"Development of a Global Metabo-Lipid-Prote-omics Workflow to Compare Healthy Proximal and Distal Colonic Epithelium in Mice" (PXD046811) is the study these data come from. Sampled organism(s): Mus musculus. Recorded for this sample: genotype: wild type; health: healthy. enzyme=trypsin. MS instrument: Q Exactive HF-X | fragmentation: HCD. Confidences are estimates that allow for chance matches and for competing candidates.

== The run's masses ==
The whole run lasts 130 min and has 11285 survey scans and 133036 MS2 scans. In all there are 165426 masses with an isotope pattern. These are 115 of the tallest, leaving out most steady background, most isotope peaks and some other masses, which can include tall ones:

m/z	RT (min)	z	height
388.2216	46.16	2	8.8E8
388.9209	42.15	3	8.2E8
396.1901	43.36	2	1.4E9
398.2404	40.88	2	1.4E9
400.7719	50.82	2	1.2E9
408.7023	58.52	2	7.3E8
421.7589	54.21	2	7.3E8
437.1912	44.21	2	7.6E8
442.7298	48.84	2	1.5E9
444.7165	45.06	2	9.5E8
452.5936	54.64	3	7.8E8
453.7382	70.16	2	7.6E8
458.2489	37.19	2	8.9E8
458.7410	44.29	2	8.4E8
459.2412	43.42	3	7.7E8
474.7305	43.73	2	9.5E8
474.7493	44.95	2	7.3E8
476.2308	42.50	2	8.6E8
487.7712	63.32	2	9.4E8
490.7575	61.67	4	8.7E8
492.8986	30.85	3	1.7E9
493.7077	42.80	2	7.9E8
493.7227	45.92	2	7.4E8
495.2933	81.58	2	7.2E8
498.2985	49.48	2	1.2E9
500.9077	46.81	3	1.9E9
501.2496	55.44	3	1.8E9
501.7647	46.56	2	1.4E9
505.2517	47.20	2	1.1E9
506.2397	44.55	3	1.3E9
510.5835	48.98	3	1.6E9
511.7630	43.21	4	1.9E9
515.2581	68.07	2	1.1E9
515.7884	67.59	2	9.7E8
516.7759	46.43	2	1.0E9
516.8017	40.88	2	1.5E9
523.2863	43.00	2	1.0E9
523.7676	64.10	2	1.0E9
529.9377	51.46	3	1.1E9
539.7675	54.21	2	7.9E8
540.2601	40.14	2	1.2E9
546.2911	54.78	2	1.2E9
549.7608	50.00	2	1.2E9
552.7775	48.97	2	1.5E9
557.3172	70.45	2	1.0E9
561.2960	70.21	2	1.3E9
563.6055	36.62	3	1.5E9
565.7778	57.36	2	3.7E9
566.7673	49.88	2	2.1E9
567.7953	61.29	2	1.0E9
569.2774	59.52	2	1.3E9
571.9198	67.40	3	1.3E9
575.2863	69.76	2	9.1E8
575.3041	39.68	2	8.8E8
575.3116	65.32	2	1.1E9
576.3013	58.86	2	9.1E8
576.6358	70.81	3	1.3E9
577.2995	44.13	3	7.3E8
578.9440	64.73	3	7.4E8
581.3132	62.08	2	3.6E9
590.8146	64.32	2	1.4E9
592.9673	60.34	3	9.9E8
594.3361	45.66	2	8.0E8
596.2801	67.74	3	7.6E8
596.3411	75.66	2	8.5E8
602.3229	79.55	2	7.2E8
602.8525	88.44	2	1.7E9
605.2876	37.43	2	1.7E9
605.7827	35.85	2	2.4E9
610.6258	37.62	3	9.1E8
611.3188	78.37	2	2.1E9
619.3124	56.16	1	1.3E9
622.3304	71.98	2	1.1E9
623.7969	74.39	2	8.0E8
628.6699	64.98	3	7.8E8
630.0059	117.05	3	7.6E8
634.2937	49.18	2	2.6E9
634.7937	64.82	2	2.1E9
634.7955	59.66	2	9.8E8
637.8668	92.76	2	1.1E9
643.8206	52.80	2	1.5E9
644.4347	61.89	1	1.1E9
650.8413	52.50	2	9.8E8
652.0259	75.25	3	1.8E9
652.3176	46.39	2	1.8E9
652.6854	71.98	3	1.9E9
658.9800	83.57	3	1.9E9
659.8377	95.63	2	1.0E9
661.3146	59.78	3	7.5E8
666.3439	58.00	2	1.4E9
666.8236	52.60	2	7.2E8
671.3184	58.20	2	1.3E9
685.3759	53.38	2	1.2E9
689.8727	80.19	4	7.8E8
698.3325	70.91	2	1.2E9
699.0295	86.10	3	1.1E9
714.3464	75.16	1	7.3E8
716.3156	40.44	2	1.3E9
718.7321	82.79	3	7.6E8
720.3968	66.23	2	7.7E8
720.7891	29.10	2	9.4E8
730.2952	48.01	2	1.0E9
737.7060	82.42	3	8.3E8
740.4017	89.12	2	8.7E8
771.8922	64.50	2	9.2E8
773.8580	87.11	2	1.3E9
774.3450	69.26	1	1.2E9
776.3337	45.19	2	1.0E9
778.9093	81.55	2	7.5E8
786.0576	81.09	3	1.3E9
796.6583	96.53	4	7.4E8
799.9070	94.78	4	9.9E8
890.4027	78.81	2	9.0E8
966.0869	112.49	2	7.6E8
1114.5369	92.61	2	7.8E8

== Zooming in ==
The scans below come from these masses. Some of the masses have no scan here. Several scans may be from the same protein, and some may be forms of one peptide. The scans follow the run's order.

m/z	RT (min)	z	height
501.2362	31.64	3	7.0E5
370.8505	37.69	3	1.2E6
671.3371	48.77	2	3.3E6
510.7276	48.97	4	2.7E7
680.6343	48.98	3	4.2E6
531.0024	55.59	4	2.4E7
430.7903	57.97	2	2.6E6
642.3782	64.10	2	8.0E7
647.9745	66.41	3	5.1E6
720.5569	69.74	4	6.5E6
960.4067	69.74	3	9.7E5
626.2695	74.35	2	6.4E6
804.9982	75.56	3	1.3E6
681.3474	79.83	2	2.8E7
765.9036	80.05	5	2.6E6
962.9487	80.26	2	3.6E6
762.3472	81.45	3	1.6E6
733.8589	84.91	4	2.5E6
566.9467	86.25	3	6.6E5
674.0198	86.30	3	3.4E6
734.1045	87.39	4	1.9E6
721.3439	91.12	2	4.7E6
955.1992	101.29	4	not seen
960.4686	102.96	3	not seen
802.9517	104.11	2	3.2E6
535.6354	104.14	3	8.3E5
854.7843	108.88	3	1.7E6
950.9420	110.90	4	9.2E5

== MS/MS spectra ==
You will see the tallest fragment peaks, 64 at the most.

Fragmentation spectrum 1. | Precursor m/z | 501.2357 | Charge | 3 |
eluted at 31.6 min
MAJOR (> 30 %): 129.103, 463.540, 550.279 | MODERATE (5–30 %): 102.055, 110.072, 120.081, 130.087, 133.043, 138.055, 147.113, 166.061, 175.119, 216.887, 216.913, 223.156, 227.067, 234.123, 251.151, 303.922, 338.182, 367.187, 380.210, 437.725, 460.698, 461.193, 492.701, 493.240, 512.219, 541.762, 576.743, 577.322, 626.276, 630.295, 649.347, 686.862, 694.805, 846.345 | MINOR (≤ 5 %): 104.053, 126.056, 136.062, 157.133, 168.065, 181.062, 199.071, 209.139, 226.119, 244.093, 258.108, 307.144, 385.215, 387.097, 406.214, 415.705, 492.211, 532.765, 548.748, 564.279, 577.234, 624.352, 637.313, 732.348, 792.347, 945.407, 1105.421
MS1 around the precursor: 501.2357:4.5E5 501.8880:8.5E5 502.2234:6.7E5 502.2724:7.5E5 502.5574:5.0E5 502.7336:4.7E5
Identified fragments: 147.113 y1 +K | 307.144 y2 +C(+57.02) | 406.214 y3 +V | 512.219 y8++ | 576.743 y9++ +E | 626.276 y10++ +V | 694.805 y11++ +H | 463.540 y11+++ | 251.151 b2 +LH | 548.748 b9++ | 129.103 y1-H2O | 130.087 y1-NH3 | 223.156 a2 | 102.055 immonium E | 110.072 immonium H | 133.043 immonium C(cam)
Putative peptide: LHVEGERC(+57.02)DVC(+57.02)K
Match confidence: very strong
Source protein: Laminin subunit beta-1 (Lamb1, P02469)

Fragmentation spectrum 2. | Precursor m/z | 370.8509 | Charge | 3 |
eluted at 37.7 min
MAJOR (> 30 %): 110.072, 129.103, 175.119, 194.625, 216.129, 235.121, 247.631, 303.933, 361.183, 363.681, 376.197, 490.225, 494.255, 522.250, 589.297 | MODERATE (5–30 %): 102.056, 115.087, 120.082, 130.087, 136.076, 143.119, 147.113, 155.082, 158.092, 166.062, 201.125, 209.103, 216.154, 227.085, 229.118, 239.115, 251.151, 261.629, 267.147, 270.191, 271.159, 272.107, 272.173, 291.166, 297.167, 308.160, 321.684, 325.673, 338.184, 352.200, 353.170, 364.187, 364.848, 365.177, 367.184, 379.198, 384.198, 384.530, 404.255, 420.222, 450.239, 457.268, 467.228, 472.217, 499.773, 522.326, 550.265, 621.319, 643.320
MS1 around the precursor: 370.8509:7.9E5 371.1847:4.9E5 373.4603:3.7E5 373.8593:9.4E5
Identified fragments: 175.119 y1 +R | 361.183 y3 +GE | 490.225 y4 +E | 589.297 y5 +V | 363.681 y6++ +H | 420.222 y7++ +L | 272.107 b2 +C(+39.99)K | 522.250 b4 +LH | 261.629 b4++ | 621.319 b5 +V | 158.092 y1-NH3 | 472.217 y4-H2O | 367.184 b3-H2O | 494.255 a4 | 364.848 p-H2O+++ | 365.177 p-NH3+++ | 201.125 internal-VE-CO | 229.118 internal-VE | 251.151 internal-LH | 102.056 immonium E | 110.072 immonium H
Putative peptide: C(+39.99)KLHVEGER
Match confidence: moderate
Source protein: Laminin subunit beta-1 (Lamb1, P02469), if the peptide is right

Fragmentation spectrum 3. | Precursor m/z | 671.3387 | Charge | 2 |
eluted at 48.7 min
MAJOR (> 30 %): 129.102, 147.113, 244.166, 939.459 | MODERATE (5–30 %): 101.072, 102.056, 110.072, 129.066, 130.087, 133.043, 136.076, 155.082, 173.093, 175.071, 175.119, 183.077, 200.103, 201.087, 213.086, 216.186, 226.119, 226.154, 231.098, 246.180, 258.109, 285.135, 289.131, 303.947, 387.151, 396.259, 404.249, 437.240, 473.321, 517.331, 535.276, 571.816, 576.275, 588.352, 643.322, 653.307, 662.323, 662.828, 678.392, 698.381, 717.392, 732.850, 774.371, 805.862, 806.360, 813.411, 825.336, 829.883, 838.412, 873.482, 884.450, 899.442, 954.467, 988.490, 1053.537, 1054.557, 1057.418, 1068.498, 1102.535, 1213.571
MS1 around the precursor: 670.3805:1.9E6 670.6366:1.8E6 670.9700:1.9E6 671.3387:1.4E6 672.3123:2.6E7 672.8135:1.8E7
Identified fragments: 147.113 y1 +K | 246.180 y2 +V | 404.249 y4 +GT | 517.331 y5 +L | 954.467 y8 +C(+57.02)NY | 1053.537 y9 +V | 1213.571 y10 +C(+57.02) | 289.131 b2 +KC(+57.02) | 825.336 b6 | 129.102 y1-H2O | 130.087 y1-NH3 | 662.323 p-H2O++ | 133.043 immonium C(cam) | 136.076 immonium Y
Putative peptide: KC(+57.02)VC(+57.02)NYLGTVK
Match confidence: very strong
Source protein: Laminin subunit beta-1 (Lamb1, P02469)

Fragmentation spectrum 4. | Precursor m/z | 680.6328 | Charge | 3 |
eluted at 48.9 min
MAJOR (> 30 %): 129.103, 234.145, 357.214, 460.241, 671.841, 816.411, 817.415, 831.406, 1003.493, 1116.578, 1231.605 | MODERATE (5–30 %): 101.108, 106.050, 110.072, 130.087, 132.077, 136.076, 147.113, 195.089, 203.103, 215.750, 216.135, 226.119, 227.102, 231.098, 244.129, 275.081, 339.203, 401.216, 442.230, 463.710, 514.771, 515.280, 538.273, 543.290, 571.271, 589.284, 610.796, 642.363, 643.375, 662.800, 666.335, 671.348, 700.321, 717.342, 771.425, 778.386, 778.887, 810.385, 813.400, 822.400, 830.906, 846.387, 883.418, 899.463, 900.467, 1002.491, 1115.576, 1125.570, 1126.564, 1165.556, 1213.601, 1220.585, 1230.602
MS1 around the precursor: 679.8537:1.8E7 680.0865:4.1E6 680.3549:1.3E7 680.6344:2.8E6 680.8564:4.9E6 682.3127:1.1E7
Identified fragments: 401.216 y3 +PER | 538.273 y4 +H | 666.335 y5 +Q | 813.400 y6 +F | 1220.585 y9 +PFY | 610.796 y9++ | 275.081 b2 +NC(+57.02) | 101.108 immonium K | 110.072 immonium H | 136.076 immonium Y
Putative peptide: NC(+57.02)EQC(+57.02)KPFYFQHPER
Match confidence: strong
Source protein: Laminin subunit beta-1 (Lamb1, P02469)
Likely also present: KDIWVQEPESK, charge 2, m/z 679.86; its peaks: 147.113 y1 | 234.145 y2 | 244.129 b2 | 357.214 b3 | 460.241 y4 | 543.290 b4 | 589.284 y5 | 642.363 b5 | 717.342 y6 | 816.411 y7 | 899.463 b7 | 1002.491 y8 | 1115.576 y9 | 1230.602 y10

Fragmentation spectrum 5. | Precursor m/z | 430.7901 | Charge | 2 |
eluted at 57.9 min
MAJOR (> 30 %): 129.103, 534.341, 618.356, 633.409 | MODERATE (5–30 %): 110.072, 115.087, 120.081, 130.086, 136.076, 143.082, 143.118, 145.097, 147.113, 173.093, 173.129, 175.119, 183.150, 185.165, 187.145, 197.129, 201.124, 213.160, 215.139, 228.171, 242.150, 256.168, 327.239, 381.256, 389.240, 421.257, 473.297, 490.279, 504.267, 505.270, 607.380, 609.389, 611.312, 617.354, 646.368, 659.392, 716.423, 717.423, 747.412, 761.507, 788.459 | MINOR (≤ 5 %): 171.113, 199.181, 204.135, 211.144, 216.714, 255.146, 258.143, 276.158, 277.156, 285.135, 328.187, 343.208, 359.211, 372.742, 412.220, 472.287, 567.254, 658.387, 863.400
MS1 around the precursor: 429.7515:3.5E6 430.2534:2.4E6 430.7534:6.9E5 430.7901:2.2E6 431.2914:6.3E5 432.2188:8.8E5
Identified fragments: 175.119 y1 +R | 421.257 y3 +FV | 534.341 y4 +L | 633.409 y5 +V | 761.507 y6 +K | 381.256 y6++ | 228.171 b2 +VK | 327.239 b3 +V | 372.742 y6-NH3++ | 211.144 b2-NH3 | 120.081 immonium F
Putative peptide: VKVLFVR
Match confidence: very strong
Source protein: Heterogeneous nuclear ribonucleoprotein Q (Syncrip, Q7TMK9)
Likely also present: AAVLDLEK, charge 2, m/z 429.75; its peaks: 143.082 b2 | 147.113 y1 | 242.150 b3 | 276.158 y2 | 389.240 y3 | 504.267 y4 | 617.354 y5 | 716.423 y6

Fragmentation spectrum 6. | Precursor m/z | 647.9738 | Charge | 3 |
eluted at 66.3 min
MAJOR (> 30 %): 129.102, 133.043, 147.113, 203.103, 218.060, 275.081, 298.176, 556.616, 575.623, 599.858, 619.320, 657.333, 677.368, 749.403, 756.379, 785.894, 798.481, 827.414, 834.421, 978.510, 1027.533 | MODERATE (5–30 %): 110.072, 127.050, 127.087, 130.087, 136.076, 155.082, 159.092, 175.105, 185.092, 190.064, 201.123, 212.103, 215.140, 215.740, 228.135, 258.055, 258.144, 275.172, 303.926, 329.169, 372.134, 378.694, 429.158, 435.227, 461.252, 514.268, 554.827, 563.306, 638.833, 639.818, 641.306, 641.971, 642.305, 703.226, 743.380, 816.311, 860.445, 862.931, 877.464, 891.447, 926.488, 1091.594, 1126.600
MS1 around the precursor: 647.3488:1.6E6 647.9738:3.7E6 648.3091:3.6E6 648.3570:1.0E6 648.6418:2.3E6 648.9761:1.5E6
Identified fragments: 147.113 y1 +K | 275.172 y2 +Q | 461.252 y3 +W | 619.320 y5 +SA | 756.379 y6 +H | 378.694 y6++ | 827.414 y7 +A | 926.488 y8 +V | 1027.533 y9 +T | 514.268 y9++ | 1126.600 y10 +V | 677.368 y13++ +GGL | 785.894 y15++ +GC(+57.02) | 834.421 y16++ +P | 556.616 y16+++ | 862.931 y17++ +G | 575.623 y17+++ | 891.447 y18++ +G | 218.060 b2 +C(+57.02)G | 275.081 b3 +G | 372.134 b4 +P | 429.158 b5 +G | 703.226 b8 +C(+57.02)GG | 816.311 b9 +L | 129.102 y1-H2O | 130.087 y1-NH3 | 258.144 y2-NH3 | 133.043 a1 | 190.064 a2 | 641.971 p-H2O+++ | 127.087 internal-GP-CO | 155.082 internal-GP | 201.123 internal-VT | 212.103 internal-GGP | 228.135 internal-GGL | 110.072 immonium H | 159.092 immonium W | 642.305 p-H2O+++ isotope
Putative peptide: C(+57.02)GGPGC(+57.02)GGLVTVAHSAWQK
Match confidence: very strong
Source protein: Laminin subunit beta-1 (Lamb1, P02469)
Likely also present: TTLTQSVSESLK, charge 2, m/z 647.35; its peaks: 203.103 b2 | 563.306 y5 | 749.403 y7 | 877.464 y8 | 978.510 y9 | 1091.594 y10

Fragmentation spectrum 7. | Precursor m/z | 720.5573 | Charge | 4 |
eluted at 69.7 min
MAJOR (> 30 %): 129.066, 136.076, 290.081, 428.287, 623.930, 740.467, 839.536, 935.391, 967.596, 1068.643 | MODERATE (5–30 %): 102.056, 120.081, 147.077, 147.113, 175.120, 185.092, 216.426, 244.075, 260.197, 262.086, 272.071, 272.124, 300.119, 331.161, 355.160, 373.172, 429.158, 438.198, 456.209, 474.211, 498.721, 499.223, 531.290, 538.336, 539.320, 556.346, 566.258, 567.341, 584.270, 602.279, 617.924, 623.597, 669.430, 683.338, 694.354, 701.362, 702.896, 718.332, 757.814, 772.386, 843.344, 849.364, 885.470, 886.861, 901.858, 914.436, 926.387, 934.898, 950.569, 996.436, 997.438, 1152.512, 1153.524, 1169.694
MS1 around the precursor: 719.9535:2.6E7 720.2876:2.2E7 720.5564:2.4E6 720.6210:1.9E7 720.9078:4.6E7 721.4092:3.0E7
Identified fragments: 175.120 y1 +R | 531.290 y5 | 694.354 y6 +Y | 914.436 y8 +GY | 757.814 b12++ | 901.858 b14++ +C(+57.02)Q | 843.344 b7-H2O | 102.056 immonium E | 136.076 immonium Y
Putative peptide: C(+57.02)LYHTEGDHC(+57.02)QLC(+57.02)QYGYYGDALR
Match confidence: strong
Source protein: Laminin subunit beta-1 (Lamb1, P02469)
Likely also present: GDVTTQVALQPALK, charge 2, m/z 720.91; its peaks: 147.113 y1 | 260.197 y2 | 272.124 b3 | 373.172 b4 | 428.287 y4 | 556.346 y5 | 602.279 b6 | 669.430 y6 | 740.467 y7 | 772.386 b8 | 839.536 y8 | 885.470 b9 | 967.596 y9 | 1068.643 y10 | 1169.694 y11

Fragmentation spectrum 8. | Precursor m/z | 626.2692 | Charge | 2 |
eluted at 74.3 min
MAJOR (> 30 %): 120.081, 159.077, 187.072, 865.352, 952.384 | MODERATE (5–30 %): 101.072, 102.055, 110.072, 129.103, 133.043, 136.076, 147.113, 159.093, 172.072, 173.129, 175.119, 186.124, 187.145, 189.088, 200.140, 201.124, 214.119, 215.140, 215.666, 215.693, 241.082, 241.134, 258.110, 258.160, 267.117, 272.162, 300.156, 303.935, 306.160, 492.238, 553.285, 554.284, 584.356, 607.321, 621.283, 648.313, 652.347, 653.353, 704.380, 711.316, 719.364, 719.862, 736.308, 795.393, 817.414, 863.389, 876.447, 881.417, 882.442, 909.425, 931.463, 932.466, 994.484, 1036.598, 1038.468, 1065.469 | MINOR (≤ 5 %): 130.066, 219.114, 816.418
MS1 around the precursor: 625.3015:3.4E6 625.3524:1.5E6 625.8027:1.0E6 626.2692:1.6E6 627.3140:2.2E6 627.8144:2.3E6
Identified fragments: 175.119 y1 +R | 306.160 y2 +M | 492.238 y3 +W | 621.283 y4 +E | 736.308 y5 +D | 865.352 y6 +E | 952.384 y7 +S | 1065.469 y8 +L | 187.072 b2 +DA | 300.156 b3 +L | 159.077 a2 | 272.162 a3 | 173.129 internal-LS-CO | 201.124 internal-LS | 102.055 immonium E | 159.093 immonium W
Putative peptide: DALSEDEWMR
Match confidence: very strong
Source protein: Secretogranin-2 (Scg2, Q03517)

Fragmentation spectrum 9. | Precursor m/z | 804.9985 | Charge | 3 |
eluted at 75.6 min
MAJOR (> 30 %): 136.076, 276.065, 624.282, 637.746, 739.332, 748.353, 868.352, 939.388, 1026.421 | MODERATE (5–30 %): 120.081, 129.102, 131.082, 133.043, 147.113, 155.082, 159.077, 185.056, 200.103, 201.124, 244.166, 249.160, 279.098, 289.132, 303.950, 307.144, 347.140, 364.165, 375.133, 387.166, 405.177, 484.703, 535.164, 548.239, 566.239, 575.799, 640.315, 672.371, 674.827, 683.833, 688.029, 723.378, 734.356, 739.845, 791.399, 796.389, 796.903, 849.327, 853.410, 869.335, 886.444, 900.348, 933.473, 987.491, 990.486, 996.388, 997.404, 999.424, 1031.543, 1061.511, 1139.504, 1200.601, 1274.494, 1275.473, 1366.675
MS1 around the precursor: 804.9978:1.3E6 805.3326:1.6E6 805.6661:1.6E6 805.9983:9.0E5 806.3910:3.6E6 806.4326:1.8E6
Identified fragments: 147.113 y1 +K | 307.144 y2 +C(+57.02) | 364.165 y3 +G | 624.282 y5 +PY | 868.352 y7 +ED | 939.388 y8 +A | 1026.421 y9 +S | 1139.504 y10 +L | 276.065 b2 +C(+57.02)D | 375.133 b3 +V | 535.164 b4 +C(+57.02) | 849.327 b7 +KEG | 996.388 b8 +F | 1274.494 b10 +YD | 637.746 b10++ | 129.102 y1-H2O | 289.132 y2-H2O | 133.043 a1 | 347.140 a3 | 131.082 internal-SA-CO | 159.077 internal-SA | 201.124 internal-LS | 279.098 internal-YD | 120.081 immonium F | 136.076 immonium Y
Putative peptide: C(+57.02)DVC(+57.02)KEGFYDLSAEDPYGC(+57.02)K
Match confidence: very strong
Source protein: Laminin subunit beta-1 (Lamb1, P02469)

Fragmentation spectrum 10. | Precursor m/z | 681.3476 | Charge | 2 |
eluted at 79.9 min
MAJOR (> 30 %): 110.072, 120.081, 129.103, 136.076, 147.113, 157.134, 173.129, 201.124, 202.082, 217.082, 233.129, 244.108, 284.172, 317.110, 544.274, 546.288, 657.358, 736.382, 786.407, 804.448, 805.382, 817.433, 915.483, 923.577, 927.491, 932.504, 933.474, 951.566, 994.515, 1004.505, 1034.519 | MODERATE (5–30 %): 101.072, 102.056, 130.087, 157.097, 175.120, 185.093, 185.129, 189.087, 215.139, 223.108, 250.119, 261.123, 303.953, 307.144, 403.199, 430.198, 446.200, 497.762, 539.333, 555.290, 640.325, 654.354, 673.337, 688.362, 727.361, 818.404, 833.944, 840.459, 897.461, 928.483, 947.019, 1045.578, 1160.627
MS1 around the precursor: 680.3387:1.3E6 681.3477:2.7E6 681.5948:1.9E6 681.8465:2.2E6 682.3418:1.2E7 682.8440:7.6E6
Identified fragments: 147.113 y1 +K | 804.448 y8 | 932.504 y9 +Q | 1160.627 y11 +DI | 202.082 b2 +NS | 317.110 b3 +D | 430.198 b4 +I | 129.103 y1-H2O | 130.087 y1-NH3 | 915.483 y9-NH3 | 101.072 immonium Q
Putative peptide: NSDIQGALDSITK
Match confidence: strong
Source protein: Laminin subunit beta-1 (Lamb1, P02469)

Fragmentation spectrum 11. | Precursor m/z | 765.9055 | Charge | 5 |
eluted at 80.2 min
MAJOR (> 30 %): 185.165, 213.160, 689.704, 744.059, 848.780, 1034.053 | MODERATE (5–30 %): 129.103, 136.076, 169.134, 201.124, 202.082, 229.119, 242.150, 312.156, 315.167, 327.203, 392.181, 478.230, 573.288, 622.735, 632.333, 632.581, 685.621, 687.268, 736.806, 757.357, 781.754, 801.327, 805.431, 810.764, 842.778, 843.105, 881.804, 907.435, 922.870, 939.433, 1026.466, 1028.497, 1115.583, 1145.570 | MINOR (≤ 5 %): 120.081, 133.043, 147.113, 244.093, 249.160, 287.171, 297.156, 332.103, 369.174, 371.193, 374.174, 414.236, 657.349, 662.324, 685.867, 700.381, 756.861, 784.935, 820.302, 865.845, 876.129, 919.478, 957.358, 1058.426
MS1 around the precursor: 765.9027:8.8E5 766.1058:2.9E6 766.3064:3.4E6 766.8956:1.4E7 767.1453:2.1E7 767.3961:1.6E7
Identified fragments: 820.302 y6 | 957.358 y7 +H | 687.268 y11++ | 736.806 y12++ +V | 801.327 y13++ +E | 865.845 y14++ +E | 922.870 y15++ +N | 1058.426 y18++ +DGV | 332.103 b3 +GNC(+57.02) | 120.081 immonium F | 133.043 immonium C(cam) | 136.076 immonium Y
Putative peptide: GNC(+57.02)FC(+57.02)YGHASEC(+57.02)APVDGVNEEVEGMVHGHC(+57.02)MC(+57.02)R
Match confidence: strong
Source protein: Laminin subunit beta-1 (Lamb1, P02469)

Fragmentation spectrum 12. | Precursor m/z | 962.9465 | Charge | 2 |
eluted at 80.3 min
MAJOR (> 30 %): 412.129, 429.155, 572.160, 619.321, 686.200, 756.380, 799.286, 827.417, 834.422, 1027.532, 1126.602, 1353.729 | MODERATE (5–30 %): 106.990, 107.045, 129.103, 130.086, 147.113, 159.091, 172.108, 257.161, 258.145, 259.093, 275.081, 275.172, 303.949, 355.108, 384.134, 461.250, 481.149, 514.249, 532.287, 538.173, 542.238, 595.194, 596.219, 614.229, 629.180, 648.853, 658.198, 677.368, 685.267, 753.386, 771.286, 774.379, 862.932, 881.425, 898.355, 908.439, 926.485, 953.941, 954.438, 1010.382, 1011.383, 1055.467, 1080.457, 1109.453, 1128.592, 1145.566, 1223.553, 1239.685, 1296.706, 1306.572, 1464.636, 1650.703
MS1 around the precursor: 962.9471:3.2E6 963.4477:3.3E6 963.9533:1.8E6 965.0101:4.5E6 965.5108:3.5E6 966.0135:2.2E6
Against scan 6, the neutral mass is about 17.02 Da lighter. The peaks in common include scan 6's y6, y7, y8, y9, y10, y13++, y16++ and y17++. Shifted by that mass: that scan's b4 to 355.108, b5 to 412.129, b8 to 686.200, b9 to 799.286.
Identified fragments: 147.113 y1 +K | 275.172 y2 +Q | 461.250 y3 +W | 532.287 y4 +A | 619.321 y5 +S | 756.380 y6 +H | 827.417 y7 +A | 926.485 y8 +V | 1027.532 y9 +T | 1126.602 y10 +V | 1239.685 y11 +L | 1296.706 y12 +G | 648.853 y12++ | 1353.729 y13 +G | 677.368 y13++ | 834.422 y16++ +PGC(+57.02) | 862.932 y17++ +G | 355.108 b4 | 412.129 b5 +G | 572.160 b6 +C(+57.02) | 629.180 b7 +G | 686.200 b8 +G | 799.286 b9 +L | 898.355 b10 +V | 1306.572 b14 | 1464.636 b16 +SA | 1650.703 b17 +W | 129.103 y1-H2O | 130.086 y1-NH3 | 257.161 y2-H2O | 258.145 y2-NH3 | 1080.457 b12-H2O | 384.134 a5 | 953.941 p-H2O++ | 954.438 p-NH3++ | 275.081 internal-GC(+57.02)G | 429.155 internal-PGC(+57.02)GG | 542.238 internal-PGC(+57.02)GGL | 159.091 immonium W
Putative peptide: C(+39.99)GGPGC(+57.02)GGLVTVAHSAWQK
Match confidence: moderate
Source protein: Laminin subunit beta-1 (Lamb1, P02469), if the peptide is right

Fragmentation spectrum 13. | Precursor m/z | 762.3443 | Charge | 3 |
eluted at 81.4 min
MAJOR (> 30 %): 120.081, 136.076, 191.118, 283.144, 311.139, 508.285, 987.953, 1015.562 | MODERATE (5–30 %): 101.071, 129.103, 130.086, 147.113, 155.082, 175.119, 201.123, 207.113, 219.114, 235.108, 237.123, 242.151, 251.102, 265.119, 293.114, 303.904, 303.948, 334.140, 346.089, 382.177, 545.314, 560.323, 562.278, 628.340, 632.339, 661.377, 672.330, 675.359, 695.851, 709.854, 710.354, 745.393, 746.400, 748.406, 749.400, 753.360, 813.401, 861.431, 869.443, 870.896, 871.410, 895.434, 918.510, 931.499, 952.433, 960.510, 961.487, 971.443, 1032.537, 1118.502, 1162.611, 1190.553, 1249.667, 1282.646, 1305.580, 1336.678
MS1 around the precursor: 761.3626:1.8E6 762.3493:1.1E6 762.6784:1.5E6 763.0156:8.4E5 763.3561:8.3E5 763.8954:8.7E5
Identified fragments: 147.113 y1 +K | 560.323 y5 | 661.377 y6 +T | 748.406 y7 +S | 918.510 y9 +GI | 1015.562 y10 +P | 508.285 y10++ | 1249.667 y12 +SF | 870.896 y16++ | 952.433 y17++ +Y | 987.953 y18++ +A | 311.139 b2 +YF | 382.177 b3 +A | 129.103 y1-H2O | 130.086 y1-NH3 | 283.144 a2 | 155.082 internal-PG | 191.118 internal-FA-CO | 201.123 internal-IS | 207.113 internal-AY-CO | 219.114 internal-FA | 235.108 internal-AY | 120.081 immonium F | 136.076 immonium Y
Putative peptide: YFAYDC(+57.02)ESSFPGISTGPMKK
Match confidence: very strong
Source protein: Laminin subunit beta-1 (Lamb1, P02469)

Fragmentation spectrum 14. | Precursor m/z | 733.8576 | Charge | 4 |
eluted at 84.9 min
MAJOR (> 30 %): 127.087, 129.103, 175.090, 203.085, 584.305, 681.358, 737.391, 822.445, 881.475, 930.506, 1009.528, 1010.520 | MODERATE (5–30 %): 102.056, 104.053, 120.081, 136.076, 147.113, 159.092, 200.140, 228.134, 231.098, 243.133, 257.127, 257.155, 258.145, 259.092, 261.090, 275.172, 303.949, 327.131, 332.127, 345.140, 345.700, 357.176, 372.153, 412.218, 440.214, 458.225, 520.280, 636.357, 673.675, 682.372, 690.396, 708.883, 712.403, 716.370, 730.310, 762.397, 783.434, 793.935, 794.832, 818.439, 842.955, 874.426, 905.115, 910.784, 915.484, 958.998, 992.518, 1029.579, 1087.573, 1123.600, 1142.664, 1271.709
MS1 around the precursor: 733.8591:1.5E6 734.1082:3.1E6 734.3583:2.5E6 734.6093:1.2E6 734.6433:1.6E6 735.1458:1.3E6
Identified fragments: 147.113 y1 +K | 275.172 y2 +Q | 584.305 y5 +PPD | 712.403 y6 +K | 783.434 y7 +A | 930.506 y8 +F | 1029.579 y9 +V | 1142.664 y10 +I | 1271.709 y11 +E | 636.357 y11++ | 842.955 y15++ | 681.358 y18+++ +DLE | 910.784 y24+++ | 203.085 b2 +AM | 332.127 b3 +E | 129.103 y1-H2O | 258.145 y2-NH3 | 175.090 a2 | 357.176 internal-ENI | 102.056 immonium E | 104.053 immonium M | 120.081 immonium F
Putative peptide: AMEEMNGKDLEGENIEIVFAKPPDQK
Match confidence: very strong
Source protein: Heterogeneous nuclear ribonucleoprotein Q (Syncrip, Q7TMK9)

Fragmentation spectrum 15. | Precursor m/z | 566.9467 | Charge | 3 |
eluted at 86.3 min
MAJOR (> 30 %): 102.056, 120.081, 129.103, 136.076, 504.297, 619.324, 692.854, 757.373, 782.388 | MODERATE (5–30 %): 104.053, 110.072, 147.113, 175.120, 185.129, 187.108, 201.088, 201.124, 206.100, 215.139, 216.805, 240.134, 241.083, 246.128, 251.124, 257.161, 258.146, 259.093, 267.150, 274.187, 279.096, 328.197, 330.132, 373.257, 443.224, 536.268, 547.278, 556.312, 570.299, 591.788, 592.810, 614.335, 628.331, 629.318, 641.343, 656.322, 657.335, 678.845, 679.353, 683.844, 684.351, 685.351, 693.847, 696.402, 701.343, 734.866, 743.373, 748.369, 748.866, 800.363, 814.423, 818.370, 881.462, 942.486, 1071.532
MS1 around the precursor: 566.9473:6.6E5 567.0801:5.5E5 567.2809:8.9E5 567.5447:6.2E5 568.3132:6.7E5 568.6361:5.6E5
Identified fragments: 175.120 y1 +R | 274.187 y2 +V | 373.257 y3 +V | 504.297 y4 +M | 619.324 y5 +D | 782.388 y6 +Y | 881.462 y7 +V | 258.146 b2 +EK | 818.370 b6 | 257.161 y2-NH3 | 240.134 b2-H2O | 800.363 b6-H2O | 102.056 a1 | 104.053 immonium M | 136.076 immonium Y
Putative peptide: EKYYYAVYDMVVR
Match confidence: very strong
Source protein: Laminin subunit beta-1 (Lamb1, P02469)

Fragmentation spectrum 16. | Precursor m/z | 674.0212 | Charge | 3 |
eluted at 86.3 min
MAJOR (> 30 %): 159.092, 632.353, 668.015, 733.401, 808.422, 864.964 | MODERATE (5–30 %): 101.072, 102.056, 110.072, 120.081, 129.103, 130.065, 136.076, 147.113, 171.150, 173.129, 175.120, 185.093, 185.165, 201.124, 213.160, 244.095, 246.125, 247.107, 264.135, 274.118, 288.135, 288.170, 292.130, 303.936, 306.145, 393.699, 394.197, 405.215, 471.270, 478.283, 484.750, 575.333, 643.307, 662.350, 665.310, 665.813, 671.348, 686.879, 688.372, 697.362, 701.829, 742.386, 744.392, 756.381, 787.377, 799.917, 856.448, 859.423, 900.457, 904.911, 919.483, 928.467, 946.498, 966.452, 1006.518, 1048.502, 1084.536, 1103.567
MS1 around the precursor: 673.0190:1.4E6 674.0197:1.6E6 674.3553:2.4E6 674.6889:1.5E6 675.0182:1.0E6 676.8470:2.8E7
Identified fragments: 175.120 y1 +R | 478.283 y4 +GFV | 575.333 y5 +P | 288.170 y5++ | 632.353 y6 +G | 733.401 y7 +T | 919.483 y8 +W | 1006.518 y9 +S | 1103.567 y10 +P | 686.879 y12++ +RI | 744.392 y13++ +D | 808.422 y14++ +Q | 864.964 y15++ +I | 946.498 y16++ +Y | 292.130 b2 +QY | 405.215 b3 +I | 799.917 y14-NH3++ | 856.448 y15-NH3++ | 274.118 b2-H2O | 787.377 b6-NH3 | 393.699 b6-H2O++ | 900.457 b7-NH3 | 1084.536 b9-NH3 | 101.072 a1 | 264.135 a2 | 668.015 p-H2O+++ | 185.093 internal-PS | 244.095 internal-QD | 288.135 internal-WT | 120.081 immonium F | 136.076 immonium Y | 159.092 immonium W
Putative peptide: QYIQDRIPSWTGPGFVR
Match confidence: very strong
Source protein: Laminin subunit beta-1 (Lamb1, P02469)

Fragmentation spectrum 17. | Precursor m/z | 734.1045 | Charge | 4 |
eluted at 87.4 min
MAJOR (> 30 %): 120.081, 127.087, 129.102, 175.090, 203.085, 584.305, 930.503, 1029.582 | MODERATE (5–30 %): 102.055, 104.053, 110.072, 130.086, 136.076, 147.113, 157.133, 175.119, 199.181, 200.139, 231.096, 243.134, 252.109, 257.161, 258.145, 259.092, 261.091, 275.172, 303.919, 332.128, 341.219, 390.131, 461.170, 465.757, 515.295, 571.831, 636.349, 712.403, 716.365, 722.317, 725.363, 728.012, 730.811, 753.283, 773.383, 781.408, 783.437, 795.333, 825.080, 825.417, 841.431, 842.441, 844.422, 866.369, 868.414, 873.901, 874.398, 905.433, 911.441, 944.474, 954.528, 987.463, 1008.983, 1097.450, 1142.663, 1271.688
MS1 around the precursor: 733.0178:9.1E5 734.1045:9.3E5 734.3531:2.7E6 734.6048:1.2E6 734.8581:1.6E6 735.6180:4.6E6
Against scan 14, this peptide measures about 0.99 Da heavier. Shared peaks include that scan's y5, y6, y7, y8, y9, y10, y11 and y11++.
Identified fragments: 147.113 y1 +K | 275.172 y2 +Q | 584.305 y5 +PPD | 712.403 y6 +K | 783.437 y7 +A | 930.503 y8 +F | 465.757 y8++ | 1029.582 y9 +V | 515.295 y9++ | 1142.663 y10 +I | 571.831 y10++ | 1271.688 y11 +E | 636.349 y11++ | 781.408 y21+++ | 825.080 y22+++ +M | 203.085 b2 +AM | 332.128 b3 +E | 461.170 b4 +E | 129.102 y1-H2O | 130.086 y1-NH3 | 257.161 y2-H2O | 258.145 y2-NH3 | 175.090 a2 | 200.139 internal-AK | 231.096 internal-EE-CO | 243.134 internal-LE | 259.092 internal-EE | 261.091 internal-ME | 390.131 internal-MEE | 102.055 immonium E | 104.053 immonium M | 120.081 immonium F | 825.417 y22+++ isotope
Putative peptide: AMEEMN(+0.98)GKDLEGENIEIVFAKPPDQK
Match confidence: moderate
Next best: AMEEMNGKDLEGEN(+0.98)IEIVFAKPPDQK, very weak
Too few site-determining ions to place the modification firmly.
Source protein: Heterogeneous nuclear ribonucleoprotein Q (Syncrip, Q7TMK9)

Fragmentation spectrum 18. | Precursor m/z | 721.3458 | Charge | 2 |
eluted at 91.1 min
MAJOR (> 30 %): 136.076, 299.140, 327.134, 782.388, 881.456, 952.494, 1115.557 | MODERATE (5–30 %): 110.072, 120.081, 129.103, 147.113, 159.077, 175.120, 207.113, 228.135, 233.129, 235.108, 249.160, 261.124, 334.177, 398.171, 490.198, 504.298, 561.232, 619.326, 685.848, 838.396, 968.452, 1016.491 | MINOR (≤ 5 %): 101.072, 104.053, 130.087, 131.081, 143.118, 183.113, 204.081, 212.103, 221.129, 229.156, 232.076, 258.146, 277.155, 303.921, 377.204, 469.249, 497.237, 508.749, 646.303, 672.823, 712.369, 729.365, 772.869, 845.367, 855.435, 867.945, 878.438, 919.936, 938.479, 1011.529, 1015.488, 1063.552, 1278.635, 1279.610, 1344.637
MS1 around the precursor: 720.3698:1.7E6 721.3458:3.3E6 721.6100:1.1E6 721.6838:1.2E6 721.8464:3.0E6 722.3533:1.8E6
Against scan 15, this peptide measures about 257.14 Da lighter. Recurring here: scan 15's y1, y4, y5, y6 and y7. Moved by the same mass: scan 15's b6 to 561.232 (b4 here).
Identified fragments: 175.120 y1 +R | 504.298 y4 +MVV | 619.326 y5 +D | 782.388 y6 +Y | 881.456 y7 +V | 952.494 y8 +A | 1115.557 y9 +Y | 327.134 b2 +YY | 490.198 b3 +Y | 561.232 b4 +A | 299.140 a2 | 207.113 internal-YA-CO | 235.108 internal-YA | 334.177 internal-YAV | 398.171 internal-YYA | 497.237 internal-YYAV | 104.053 immonium M | 136.076 immonium Y
Putative peptide: YYYAVYDMVVR
Match confidence: very strong
Source protein: Laminin subunit beta-1 (Lamb1, P02469)

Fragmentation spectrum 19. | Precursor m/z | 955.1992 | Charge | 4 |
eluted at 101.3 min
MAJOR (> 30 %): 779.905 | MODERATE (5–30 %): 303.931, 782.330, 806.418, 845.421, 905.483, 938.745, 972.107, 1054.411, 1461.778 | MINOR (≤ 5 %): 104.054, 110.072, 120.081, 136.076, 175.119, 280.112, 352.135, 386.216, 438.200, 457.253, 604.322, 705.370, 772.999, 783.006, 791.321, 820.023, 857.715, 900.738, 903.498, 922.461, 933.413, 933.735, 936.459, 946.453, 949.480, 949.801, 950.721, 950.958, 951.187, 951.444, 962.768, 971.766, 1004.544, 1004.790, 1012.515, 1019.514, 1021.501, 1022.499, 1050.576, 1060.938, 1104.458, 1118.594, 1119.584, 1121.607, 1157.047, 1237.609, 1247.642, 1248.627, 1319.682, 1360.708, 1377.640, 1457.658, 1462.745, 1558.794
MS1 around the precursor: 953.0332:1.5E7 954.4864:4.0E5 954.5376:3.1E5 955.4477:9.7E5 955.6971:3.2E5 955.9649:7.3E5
Identified fragments: 175.119 y1 +R | 386.216 y3 +PN | 457.253 y4 +A | 604.322 y5 +F | 705.370 y6 +T | 806.418 y7 +T | 905.483 y8 +V | 1004.544 y9 +V | 1118.594 y10 +N | 1247.642 y11 +E | 1360.708 y12 +I | 1012.515 y18++ | 1119.584 y20++ +TL | 1054.411 b8 | 1060.938 b17++ | 1104.458 b18++ +S | 782.330 b19+++ +H | 820.023 b20+++ +L | 857.715 b21+++ +I | 900.738 b22+++ +E | 938.745 b23+++ +N | 971.766 b24+++ +V | 1004.790 b25+++ +V | 280.112 a2 | 950.958 p-NH3++++ | 110.072 immonium H | 120.081 immonium F | 136.076 immonium Y | 972.107 b24+++ isotope
Putative peptide: C(+57.02)FIC(+57.02)DSRDPYHETLNPDSHLIENVVTTFAPNR
Match confidence: very strong
Source protein: Laminin subunit beta-1 (Lamb1, P02469)

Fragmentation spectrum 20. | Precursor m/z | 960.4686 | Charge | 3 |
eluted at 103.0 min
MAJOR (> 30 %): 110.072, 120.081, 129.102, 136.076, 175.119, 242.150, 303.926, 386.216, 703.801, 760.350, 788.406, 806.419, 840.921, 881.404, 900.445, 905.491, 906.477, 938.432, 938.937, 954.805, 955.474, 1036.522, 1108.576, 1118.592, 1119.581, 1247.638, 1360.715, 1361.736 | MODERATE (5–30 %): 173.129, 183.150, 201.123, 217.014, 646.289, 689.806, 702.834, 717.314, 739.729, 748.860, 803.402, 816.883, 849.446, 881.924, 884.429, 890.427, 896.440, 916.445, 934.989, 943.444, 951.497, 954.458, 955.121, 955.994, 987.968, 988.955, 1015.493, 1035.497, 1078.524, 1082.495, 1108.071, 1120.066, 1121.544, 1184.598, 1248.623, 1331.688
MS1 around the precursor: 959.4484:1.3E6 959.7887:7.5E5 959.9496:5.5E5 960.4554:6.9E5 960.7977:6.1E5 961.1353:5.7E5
Compared with scan 19, the neutral mass is about 938.38 Da lighter. Recurring here: that scan's y1, y3, y7, y8, y10, y11, y12 and y20++.
Identified fragments: 175.119 y1 +R | 386.216 y3 +PN | 806.419 y7 | 905.491 y8 +V | 1118.592 y10 +NV | 1247.638 y11 +E | 1360.715 y12 +I | 849.446 y15++ +SHL | 955.474 y17++ +PD | 1119.581 y20++ +TLN | 703.801 b12++ | 760.350 b13++ +L | 816.883 b14++ +I | 881.404 b15++ +E | 938.432 b16++ +N | 987.968 b17++ +V | 788.406 y7-H2O | 954.458 p-H2O+++ | 954.805 p-NH3+++ | 173.129 internal-VT-CO | 201.123 internal-VT | 110.072 immonium H | 120.081 immonium F | 136.076 immonium Y | 938.937 b16++ isotope
Putative peptide: DPYHETLNPDSHLIENVVTTFAPNR
Match confidence: very strong
Source protein: Laminin subunit beta-1 (Lamb1, P02469)

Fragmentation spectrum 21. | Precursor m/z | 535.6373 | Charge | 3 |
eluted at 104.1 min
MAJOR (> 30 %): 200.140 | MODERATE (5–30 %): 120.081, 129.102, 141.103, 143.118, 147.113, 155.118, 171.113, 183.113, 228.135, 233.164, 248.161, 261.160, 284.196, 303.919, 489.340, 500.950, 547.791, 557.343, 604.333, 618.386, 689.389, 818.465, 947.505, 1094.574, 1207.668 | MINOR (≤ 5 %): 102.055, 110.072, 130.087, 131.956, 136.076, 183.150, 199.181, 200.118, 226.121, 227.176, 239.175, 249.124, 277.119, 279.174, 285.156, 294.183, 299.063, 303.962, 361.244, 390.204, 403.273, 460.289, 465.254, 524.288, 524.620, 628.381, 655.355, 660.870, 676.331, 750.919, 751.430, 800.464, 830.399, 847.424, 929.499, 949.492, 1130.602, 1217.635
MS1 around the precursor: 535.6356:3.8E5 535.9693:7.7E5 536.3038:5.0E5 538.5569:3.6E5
Identified fragments: 147.113 y1 +K | 248.161 y2 +T | 361.244 y3 +L | 489.340 y4 +K | 618.386 y5 +E | 818.465 y7 +EA | 947.505 y8 +E | 1094.574 y9 +F | 547.791 y9++ | 1207.668 y10 +L | 604.333 y10++ | 660.870 y11++ +I | 689.389 y12++ +G | 228.135 b2 +NI | 285.156 b3 +G | 129.102 y1-H2O | 130.087 y1-NH3 | 929.499 y8-H2O | 465.254 y8-H2O++ | 200.140 a2 | 143.118 internal-IG-CO | 171.113 internal-IG | 199.181 internal-IL-CO | 227.176 internal-IL | 233.164 internal-LF-CO | 249.124 internal-FE-CO | 261.160 internal-LF | 277.119 internal-FE | 284.196 internal-IGI | 390.204 internal-LFE | 102.055 immonium E | 120.081 immonium F
Putative peptide: NIGILFEEAEKLTK
Match confidence: very strong
Source protein: Laminin subunit beta-1 (Lamb1, P02469)
Likely also present: LHFFMPGFAPLTAR, charge 3, m/z 535.62; its peaks: 460.289 y4 | 557.343 y5 | 628.381 y6 | 676.331 b5 | 830.399 b7

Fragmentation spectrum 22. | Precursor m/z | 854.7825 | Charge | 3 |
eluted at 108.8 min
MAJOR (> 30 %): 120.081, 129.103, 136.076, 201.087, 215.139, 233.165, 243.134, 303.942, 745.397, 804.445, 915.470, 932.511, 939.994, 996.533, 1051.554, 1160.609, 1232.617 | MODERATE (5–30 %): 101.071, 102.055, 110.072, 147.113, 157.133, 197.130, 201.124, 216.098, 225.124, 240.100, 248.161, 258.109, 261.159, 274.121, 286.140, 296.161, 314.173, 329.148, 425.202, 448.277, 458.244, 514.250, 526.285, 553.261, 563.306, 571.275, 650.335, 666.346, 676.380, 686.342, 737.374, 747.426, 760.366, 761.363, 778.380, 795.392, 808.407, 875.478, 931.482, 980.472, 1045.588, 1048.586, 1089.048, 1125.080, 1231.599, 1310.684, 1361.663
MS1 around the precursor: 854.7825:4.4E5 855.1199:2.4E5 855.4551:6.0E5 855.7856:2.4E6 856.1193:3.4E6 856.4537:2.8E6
Compared with scan 10, the neutral mass is about 1200.65 Da heavier. Recurring here: scan 10's y1, y8, y9 and y11.
Identified fragments: 147.113 y1 +K | 248.161 y2 +T | 448.277 y4 +SI | 563.306 y5 +D | 676.380 y6 +L | 747.426 y7 +A | 804.445 y8 +G | 932.511 y9 +Q | 1045.588 y10 +I | 1160.609 y11 +D | 745.397 y14++ +KNS | 875.478 y16++ +FI | 939.994 y17++ +E | 996.533 y18++ +L | 1125.080 y20++ +EQ | 243.134 b2 +EL | 314.173 b3 +A | 571.275 b5 +EQ | 129.103 y1-H2O | 915.470 y9-NH3 | 458.244 y9-NH3++ | 931.482 y17-NH3++ | 1051.554 y19-H2O++ | 225.124 b2-H2O | 296.161 b3-H2O | 425.202 b4-H2O | 553.261 b5-H2O | 666.346 b6-H2O | 795.392 b7-H2O | 102.055 a1 | 215.139 a2 | 201.087 internal-AE | 201.124 internal-SI | 233.165 internal-FI-CO | 240.100 internal-EQ-H2O | 258.109 internal-EQ | 261.159 internal-FI | 329.148 internal-AEQ | 101.071 immonium Q | 120.081 immonium F
Putative peptide: ELAEQLEFIKNSDIQGALDSITK
Match confidence: very strong
Source protein: Laminin subunit beta-1 (Lamb1, P02469)

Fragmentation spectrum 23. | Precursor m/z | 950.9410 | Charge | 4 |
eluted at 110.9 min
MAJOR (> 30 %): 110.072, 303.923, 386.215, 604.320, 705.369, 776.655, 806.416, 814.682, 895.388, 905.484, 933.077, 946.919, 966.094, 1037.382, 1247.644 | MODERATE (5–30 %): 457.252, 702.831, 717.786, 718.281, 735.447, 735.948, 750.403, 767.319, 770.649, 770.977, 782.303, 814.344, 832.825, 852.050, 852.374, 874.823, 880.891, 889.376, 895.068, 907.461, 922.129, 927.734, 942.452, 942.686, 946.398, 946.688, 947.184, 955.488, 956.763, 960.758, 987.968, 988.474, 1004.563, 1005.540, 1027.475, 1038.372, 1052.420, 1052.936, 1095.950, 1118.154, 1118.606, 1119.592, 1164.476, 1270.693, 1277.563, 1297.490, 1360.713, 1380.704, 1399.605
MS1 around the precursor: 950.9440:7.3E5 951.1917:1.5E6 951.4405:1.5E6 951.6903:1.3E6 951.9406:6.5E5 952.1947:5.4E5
Relative to scan 19, the neutral mass is about 17.03 Da lighter. Shared peaks include that scan's y6, y7, y8, y9, y10, y11, y12 and y20++. Moved by the same mass, divided by the ion's charge: scan 19's b8 to 1037.382, b17++ to 1052.420, b18++ to 1095.950, b19+++ to 776.655, b20+++ to 814.344.
Identified fragments: 386.215 y3 +PNR | 457.252 y4 +A | 604.320 y5 +F | 705.369 y6 +T | 806.416 y7 +T | 905.484 y8 +V | 1004.563 y9 +V | 1118.606 y10 +N | 1247.644 y11 +E | 1360.713 y12 +I | 955.488 y17++ | 1119.592 y20++ +TLN | 922.129 y24+++ | 1037.382 b8 | 1297.490 b10 +PY | 717.786 b11++ +H | 782.303 b12++ +E | 832.825 b13++ +T | 889.376 b14++ +L | 946.398 b15++ +N | 1052.420 b17++ +PD | 1095.950 b18++ +S | 1164.476 b19++ +H | 776.655 b19+++ | 814.344 b20+++ +L | 1277.563 b21++ +I | 852.050 b21+++ | 895.068 b22+++ +E | 933.077 b23+++ +N | 966.094 b24+++ +V | 946.688 p-NH3++++ | 110.072 immonium H | 718.281 b11++ isotope | 814.682 b20+++ isotope
Putative peptide: C(+39.99)FIC(+57.02)DSRDPYHETLNPDSHLIENVVTTFAPNR
Match confidence: moderate
Source protein: Laminin subunit beta-1 (Lamb1, P02469), if the peptide is right

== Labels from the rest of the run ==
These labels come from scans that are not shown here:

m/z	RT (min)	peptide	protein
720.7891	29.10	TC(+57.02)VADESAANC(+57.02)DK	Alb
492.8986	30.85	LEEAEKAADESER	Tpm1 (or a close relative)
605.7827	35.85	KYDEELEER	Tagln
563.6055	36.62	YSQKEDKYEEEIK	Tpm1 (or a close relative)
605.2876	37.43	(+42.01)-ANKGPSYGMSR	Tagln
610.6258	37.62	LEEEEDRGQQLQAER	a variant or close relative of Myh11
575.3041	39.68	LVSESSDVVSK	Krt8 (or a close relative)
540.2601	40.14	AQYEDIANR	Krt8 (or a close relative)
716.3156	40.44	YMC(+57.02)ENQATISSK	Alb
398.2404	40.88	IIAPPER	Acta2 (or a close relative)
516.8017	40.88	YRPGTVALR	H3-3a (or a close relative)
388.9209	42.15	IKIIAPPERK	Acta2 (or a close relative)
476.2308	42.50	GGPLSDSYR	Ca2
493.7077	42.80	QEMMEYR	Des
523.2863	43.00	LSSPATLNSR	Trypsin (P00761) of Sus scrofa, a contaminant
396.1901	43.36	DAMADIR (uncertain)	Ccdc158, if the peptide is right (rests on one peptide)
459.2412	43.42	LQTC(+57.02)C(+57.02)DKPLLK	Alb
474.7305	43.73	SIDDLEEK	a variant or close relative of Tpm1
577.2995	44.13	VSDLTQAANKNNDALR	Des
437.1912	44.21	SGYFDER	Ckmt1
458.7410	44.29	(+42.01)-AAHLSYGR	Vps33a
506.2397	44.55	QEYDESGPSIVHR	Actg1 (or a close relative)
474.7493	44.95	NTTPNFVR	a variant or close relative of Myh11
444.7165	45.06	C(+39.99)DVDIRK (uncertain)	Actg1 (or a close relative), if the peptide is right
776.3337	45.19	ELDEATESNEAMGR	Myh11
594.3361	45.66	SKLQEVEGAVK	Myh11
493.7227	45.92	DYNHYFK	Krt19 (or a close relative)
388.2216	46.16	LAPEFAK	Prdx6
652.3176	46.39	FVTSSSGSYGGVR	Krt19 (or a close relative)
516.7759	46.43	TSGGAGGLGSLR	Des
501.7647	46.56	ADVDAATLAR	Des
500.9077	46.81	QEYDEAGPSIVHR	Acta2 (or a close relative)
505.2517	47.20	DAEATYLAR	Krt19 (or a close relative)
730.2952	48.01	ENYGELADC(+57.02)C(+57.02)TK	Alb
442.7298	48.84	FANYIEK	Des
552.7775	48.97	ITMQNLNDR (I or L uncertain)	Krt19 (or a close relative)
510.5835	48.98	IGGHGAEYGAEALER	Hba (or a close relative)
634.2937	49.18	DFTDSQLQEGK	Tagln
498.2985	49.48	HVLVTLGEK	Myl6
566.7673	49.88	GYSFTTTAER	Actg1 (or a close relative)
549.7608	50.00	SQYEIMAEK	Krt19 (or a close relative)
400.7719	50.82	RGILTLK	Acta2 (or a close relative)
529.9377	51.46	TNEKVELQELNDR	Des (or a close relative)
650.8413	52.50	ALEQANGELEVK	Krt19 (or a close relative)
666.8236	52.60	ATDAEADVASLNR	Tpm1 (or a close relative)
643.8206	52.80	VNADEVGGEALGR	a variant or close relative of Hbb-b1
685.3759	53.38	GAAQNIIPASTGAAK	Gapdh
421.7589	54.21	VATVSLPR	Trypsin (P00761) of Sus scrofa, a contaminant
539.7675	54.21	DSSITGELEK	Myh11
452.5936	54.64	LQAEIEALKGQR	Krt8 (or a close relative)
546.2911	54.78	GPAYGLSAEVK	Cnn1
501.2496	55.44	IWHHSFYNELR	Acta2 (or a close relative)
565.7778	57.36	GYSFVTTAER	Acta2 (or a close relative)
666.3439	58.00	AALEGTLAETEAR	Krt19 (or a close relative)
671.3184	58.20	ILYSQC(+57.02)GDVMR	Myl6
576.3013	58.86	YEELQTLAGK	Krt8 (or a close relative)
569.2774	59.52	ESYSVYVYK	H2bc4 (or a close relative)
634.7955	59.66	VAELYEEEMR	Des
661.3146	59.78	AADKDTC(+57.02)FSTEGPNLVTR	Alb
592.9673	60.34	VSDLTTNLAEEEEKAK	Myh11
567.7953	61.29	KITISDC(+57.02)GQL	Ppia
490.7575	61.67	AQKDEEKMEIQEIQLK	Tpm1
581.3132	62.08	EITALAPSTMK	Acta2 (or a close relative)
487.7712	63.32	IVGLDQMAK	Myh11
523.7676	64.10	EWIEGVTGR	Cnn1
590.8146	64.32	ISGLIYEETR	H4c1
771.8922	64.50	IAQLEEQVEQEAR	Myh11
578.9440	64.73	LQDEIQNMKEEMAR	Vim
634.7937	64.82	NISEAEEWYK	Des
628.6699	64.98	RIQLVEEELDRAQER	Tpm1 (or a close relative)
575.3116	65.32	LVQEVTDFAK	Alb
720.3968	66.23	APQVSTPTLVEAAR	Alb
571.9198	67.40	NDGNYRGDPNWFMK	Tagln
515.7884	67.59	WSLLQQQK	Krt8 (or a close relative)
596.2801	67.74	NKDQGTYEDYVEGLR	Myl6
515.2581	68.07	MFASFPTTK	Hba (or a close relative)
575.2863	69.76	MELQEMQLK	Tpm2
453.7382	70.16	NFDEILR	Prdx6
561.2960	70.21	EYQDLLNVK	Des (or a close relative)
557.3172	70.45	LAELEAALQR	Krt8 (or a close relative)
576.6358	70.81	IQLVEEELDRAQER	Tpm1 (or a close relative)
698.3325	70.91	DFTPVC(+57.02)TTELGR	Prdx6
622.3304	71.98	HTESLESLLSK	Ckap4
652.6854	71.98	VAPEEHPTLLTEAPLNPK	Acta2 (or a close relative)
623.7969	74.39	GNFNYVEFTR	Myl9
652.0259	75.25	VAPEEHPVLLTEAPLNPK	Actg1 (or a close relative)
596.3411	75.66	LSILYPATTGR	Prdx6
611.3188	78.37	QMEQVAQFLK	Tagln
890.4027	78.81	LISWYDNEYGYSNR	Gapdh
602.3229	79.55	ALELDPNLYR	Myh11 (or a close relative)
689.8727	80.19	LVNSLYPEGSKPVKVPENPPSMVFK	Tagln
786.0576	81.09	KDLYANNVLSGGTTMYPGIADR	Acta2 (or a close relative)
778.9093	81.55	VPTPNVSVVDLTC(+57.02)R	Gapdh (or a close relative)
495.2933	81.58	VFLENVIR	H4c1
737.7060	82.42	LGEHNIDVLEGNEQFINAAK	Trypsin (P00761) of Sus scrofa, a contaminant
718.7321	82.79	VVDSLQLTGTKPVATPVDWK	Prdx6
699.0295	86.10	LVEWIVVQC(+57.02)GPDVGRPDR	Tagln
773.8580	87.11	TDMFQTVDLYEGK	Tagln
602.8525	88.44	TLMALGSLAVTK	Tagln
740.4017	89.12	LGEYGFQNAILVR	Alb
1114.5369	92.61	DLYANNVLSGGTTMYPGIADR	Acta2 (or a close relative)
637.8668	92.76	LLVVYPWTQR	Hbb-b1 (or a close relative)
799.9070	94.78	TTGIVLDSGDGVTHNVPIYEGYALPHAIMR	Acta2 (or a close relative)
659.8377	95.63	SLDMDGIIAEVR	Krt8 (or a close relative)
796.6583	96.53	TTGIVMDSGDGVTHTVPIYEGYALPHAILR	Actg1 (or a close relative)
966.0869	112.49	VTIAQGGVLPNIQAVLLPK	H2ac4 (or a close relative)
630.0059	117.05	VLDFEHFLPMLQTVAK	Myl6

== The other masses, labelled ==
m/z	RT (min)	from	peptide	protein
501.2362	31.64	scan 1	LHVEGERC(+57.02)DVC(+57.02)K	Lamb1
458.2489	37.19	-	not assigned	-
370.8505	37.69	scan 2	C(+39.99)KLHVEGER (uncertain)	Lamb1, if the peptide is right
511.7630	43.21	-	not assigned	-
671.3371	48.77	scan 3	KC(+57.02)VC(+57.02)NYLGTVK	Lamb1
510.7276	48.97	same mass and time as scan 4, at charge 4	NC(+57.02)EQC(+57.02)KPFYFQHPER	Lamb1
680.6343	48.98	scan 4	NC(+57.02)EQC(+57.02)KPFYFQHPER	Lamb1
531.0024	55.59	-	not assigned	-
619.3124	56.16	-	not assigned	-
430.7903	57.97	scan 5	VKVLFVR	Syncrip
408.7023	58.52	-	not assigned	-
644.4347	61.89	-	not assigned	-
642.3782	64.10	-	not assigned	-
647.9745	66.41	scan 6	C(+57.02)GGPGC(+57.02)GGLVTVAHSAWQK	Lamb1
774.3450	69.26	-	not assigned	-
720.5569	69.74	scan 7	C(+57.02)LYHTEGDHC(+57.02)QLC(+57.02)QYGYYGDALR	Lamb1
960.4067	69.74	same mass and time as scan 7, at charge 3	C(+57.02)LYHTEGDHC(+57.02)QLC(+57.02)QYGYYGDALR	Lamb1
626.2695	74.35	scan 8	DALSEDEWMR	Scg2
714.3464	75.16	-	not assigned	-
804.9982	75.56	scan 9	C(+57.02)DVC(+57.02)KEGFYDLSAEDPYGC(+57.02)K	Lamb1
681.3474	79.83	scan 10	NSDIQGALDSITK	Lamb1
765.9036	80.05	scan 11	GNC(+57.02)FC(+57.02)YGHASEC(+57.02)APVDGVNEEVEGMVHGHC(+57.02)MC(+57.02)R	Lamb1
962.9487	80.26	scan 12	C(+39.99)GGPGC(+57.02)GGLVTVAHSAWQK (uncertain)	Lamb1, if the peptide is right
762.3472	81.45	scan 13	YFAYDC(+57.02)ESSFPGISTGPMKK	Lamb1
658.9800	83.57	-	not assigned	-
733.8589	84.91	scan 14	AMEEMNGKDLEGENIEIVFAKPPDQK	Syncrip
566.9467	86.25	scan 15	EKYYYAVYDMVVR	Lamb1
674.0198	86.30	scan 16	QYIQDRIPSWTGPGFVR	Lamb1
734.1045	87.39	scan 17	AMEEMN(+0.98)GKDLEGENIEIVFAKPPDQK (site uncertain)	Syncrip
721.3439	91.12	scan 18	YYYAVYDMVVR	Lamb1
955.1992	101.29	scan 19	C(+57.02)FIC(+57.02)DSRDPYHETLNPDSHLIENVVTTFAPNR	Lamb1
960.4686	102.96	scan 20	DPYHETLNPDSHLIENVVTTFAPNR	Lamb1
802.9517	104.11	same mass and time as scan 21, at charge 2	NIGILFEEAEKLTK	Lamb1
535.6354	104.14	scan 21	NIGILFEEAEKLTK	Lamb1
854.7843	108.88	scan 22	ELAEQLEFIKNSDIQGALDSITK	Lamb1
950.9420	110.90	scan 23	C(+39.99)FIC(+57.02)DSRDPYHETLNPDSHLIENVVTTFAPNR (uncertain)	Lamb1, if the peptide is right

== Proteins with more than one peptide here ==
- Scans 1, 3, 4, 6, 7, 9, 10, 11, 13, 15, 16, 18, 19, 20, 21 and 22: 16 peptides of Laminin subunit beta-1 (Lamb1, P02469). These scans cover residues 76-107, 165-184, 256-301, 373-387, 430-456, 574-590, 1000-1022, 1027-1037, 1245-1258, 1301-1323 and 1425-1443 of its 1786 residues. Scans 2, 12 and 23 may belong here too.
- Scans 5, 14 and 17: 2 peptides of Heterogeneous nuclear ribonucleoprotein Q (Syncrip, Q7TMK9). These scans cover residues 337-343 and 387-412 of its 623 residues.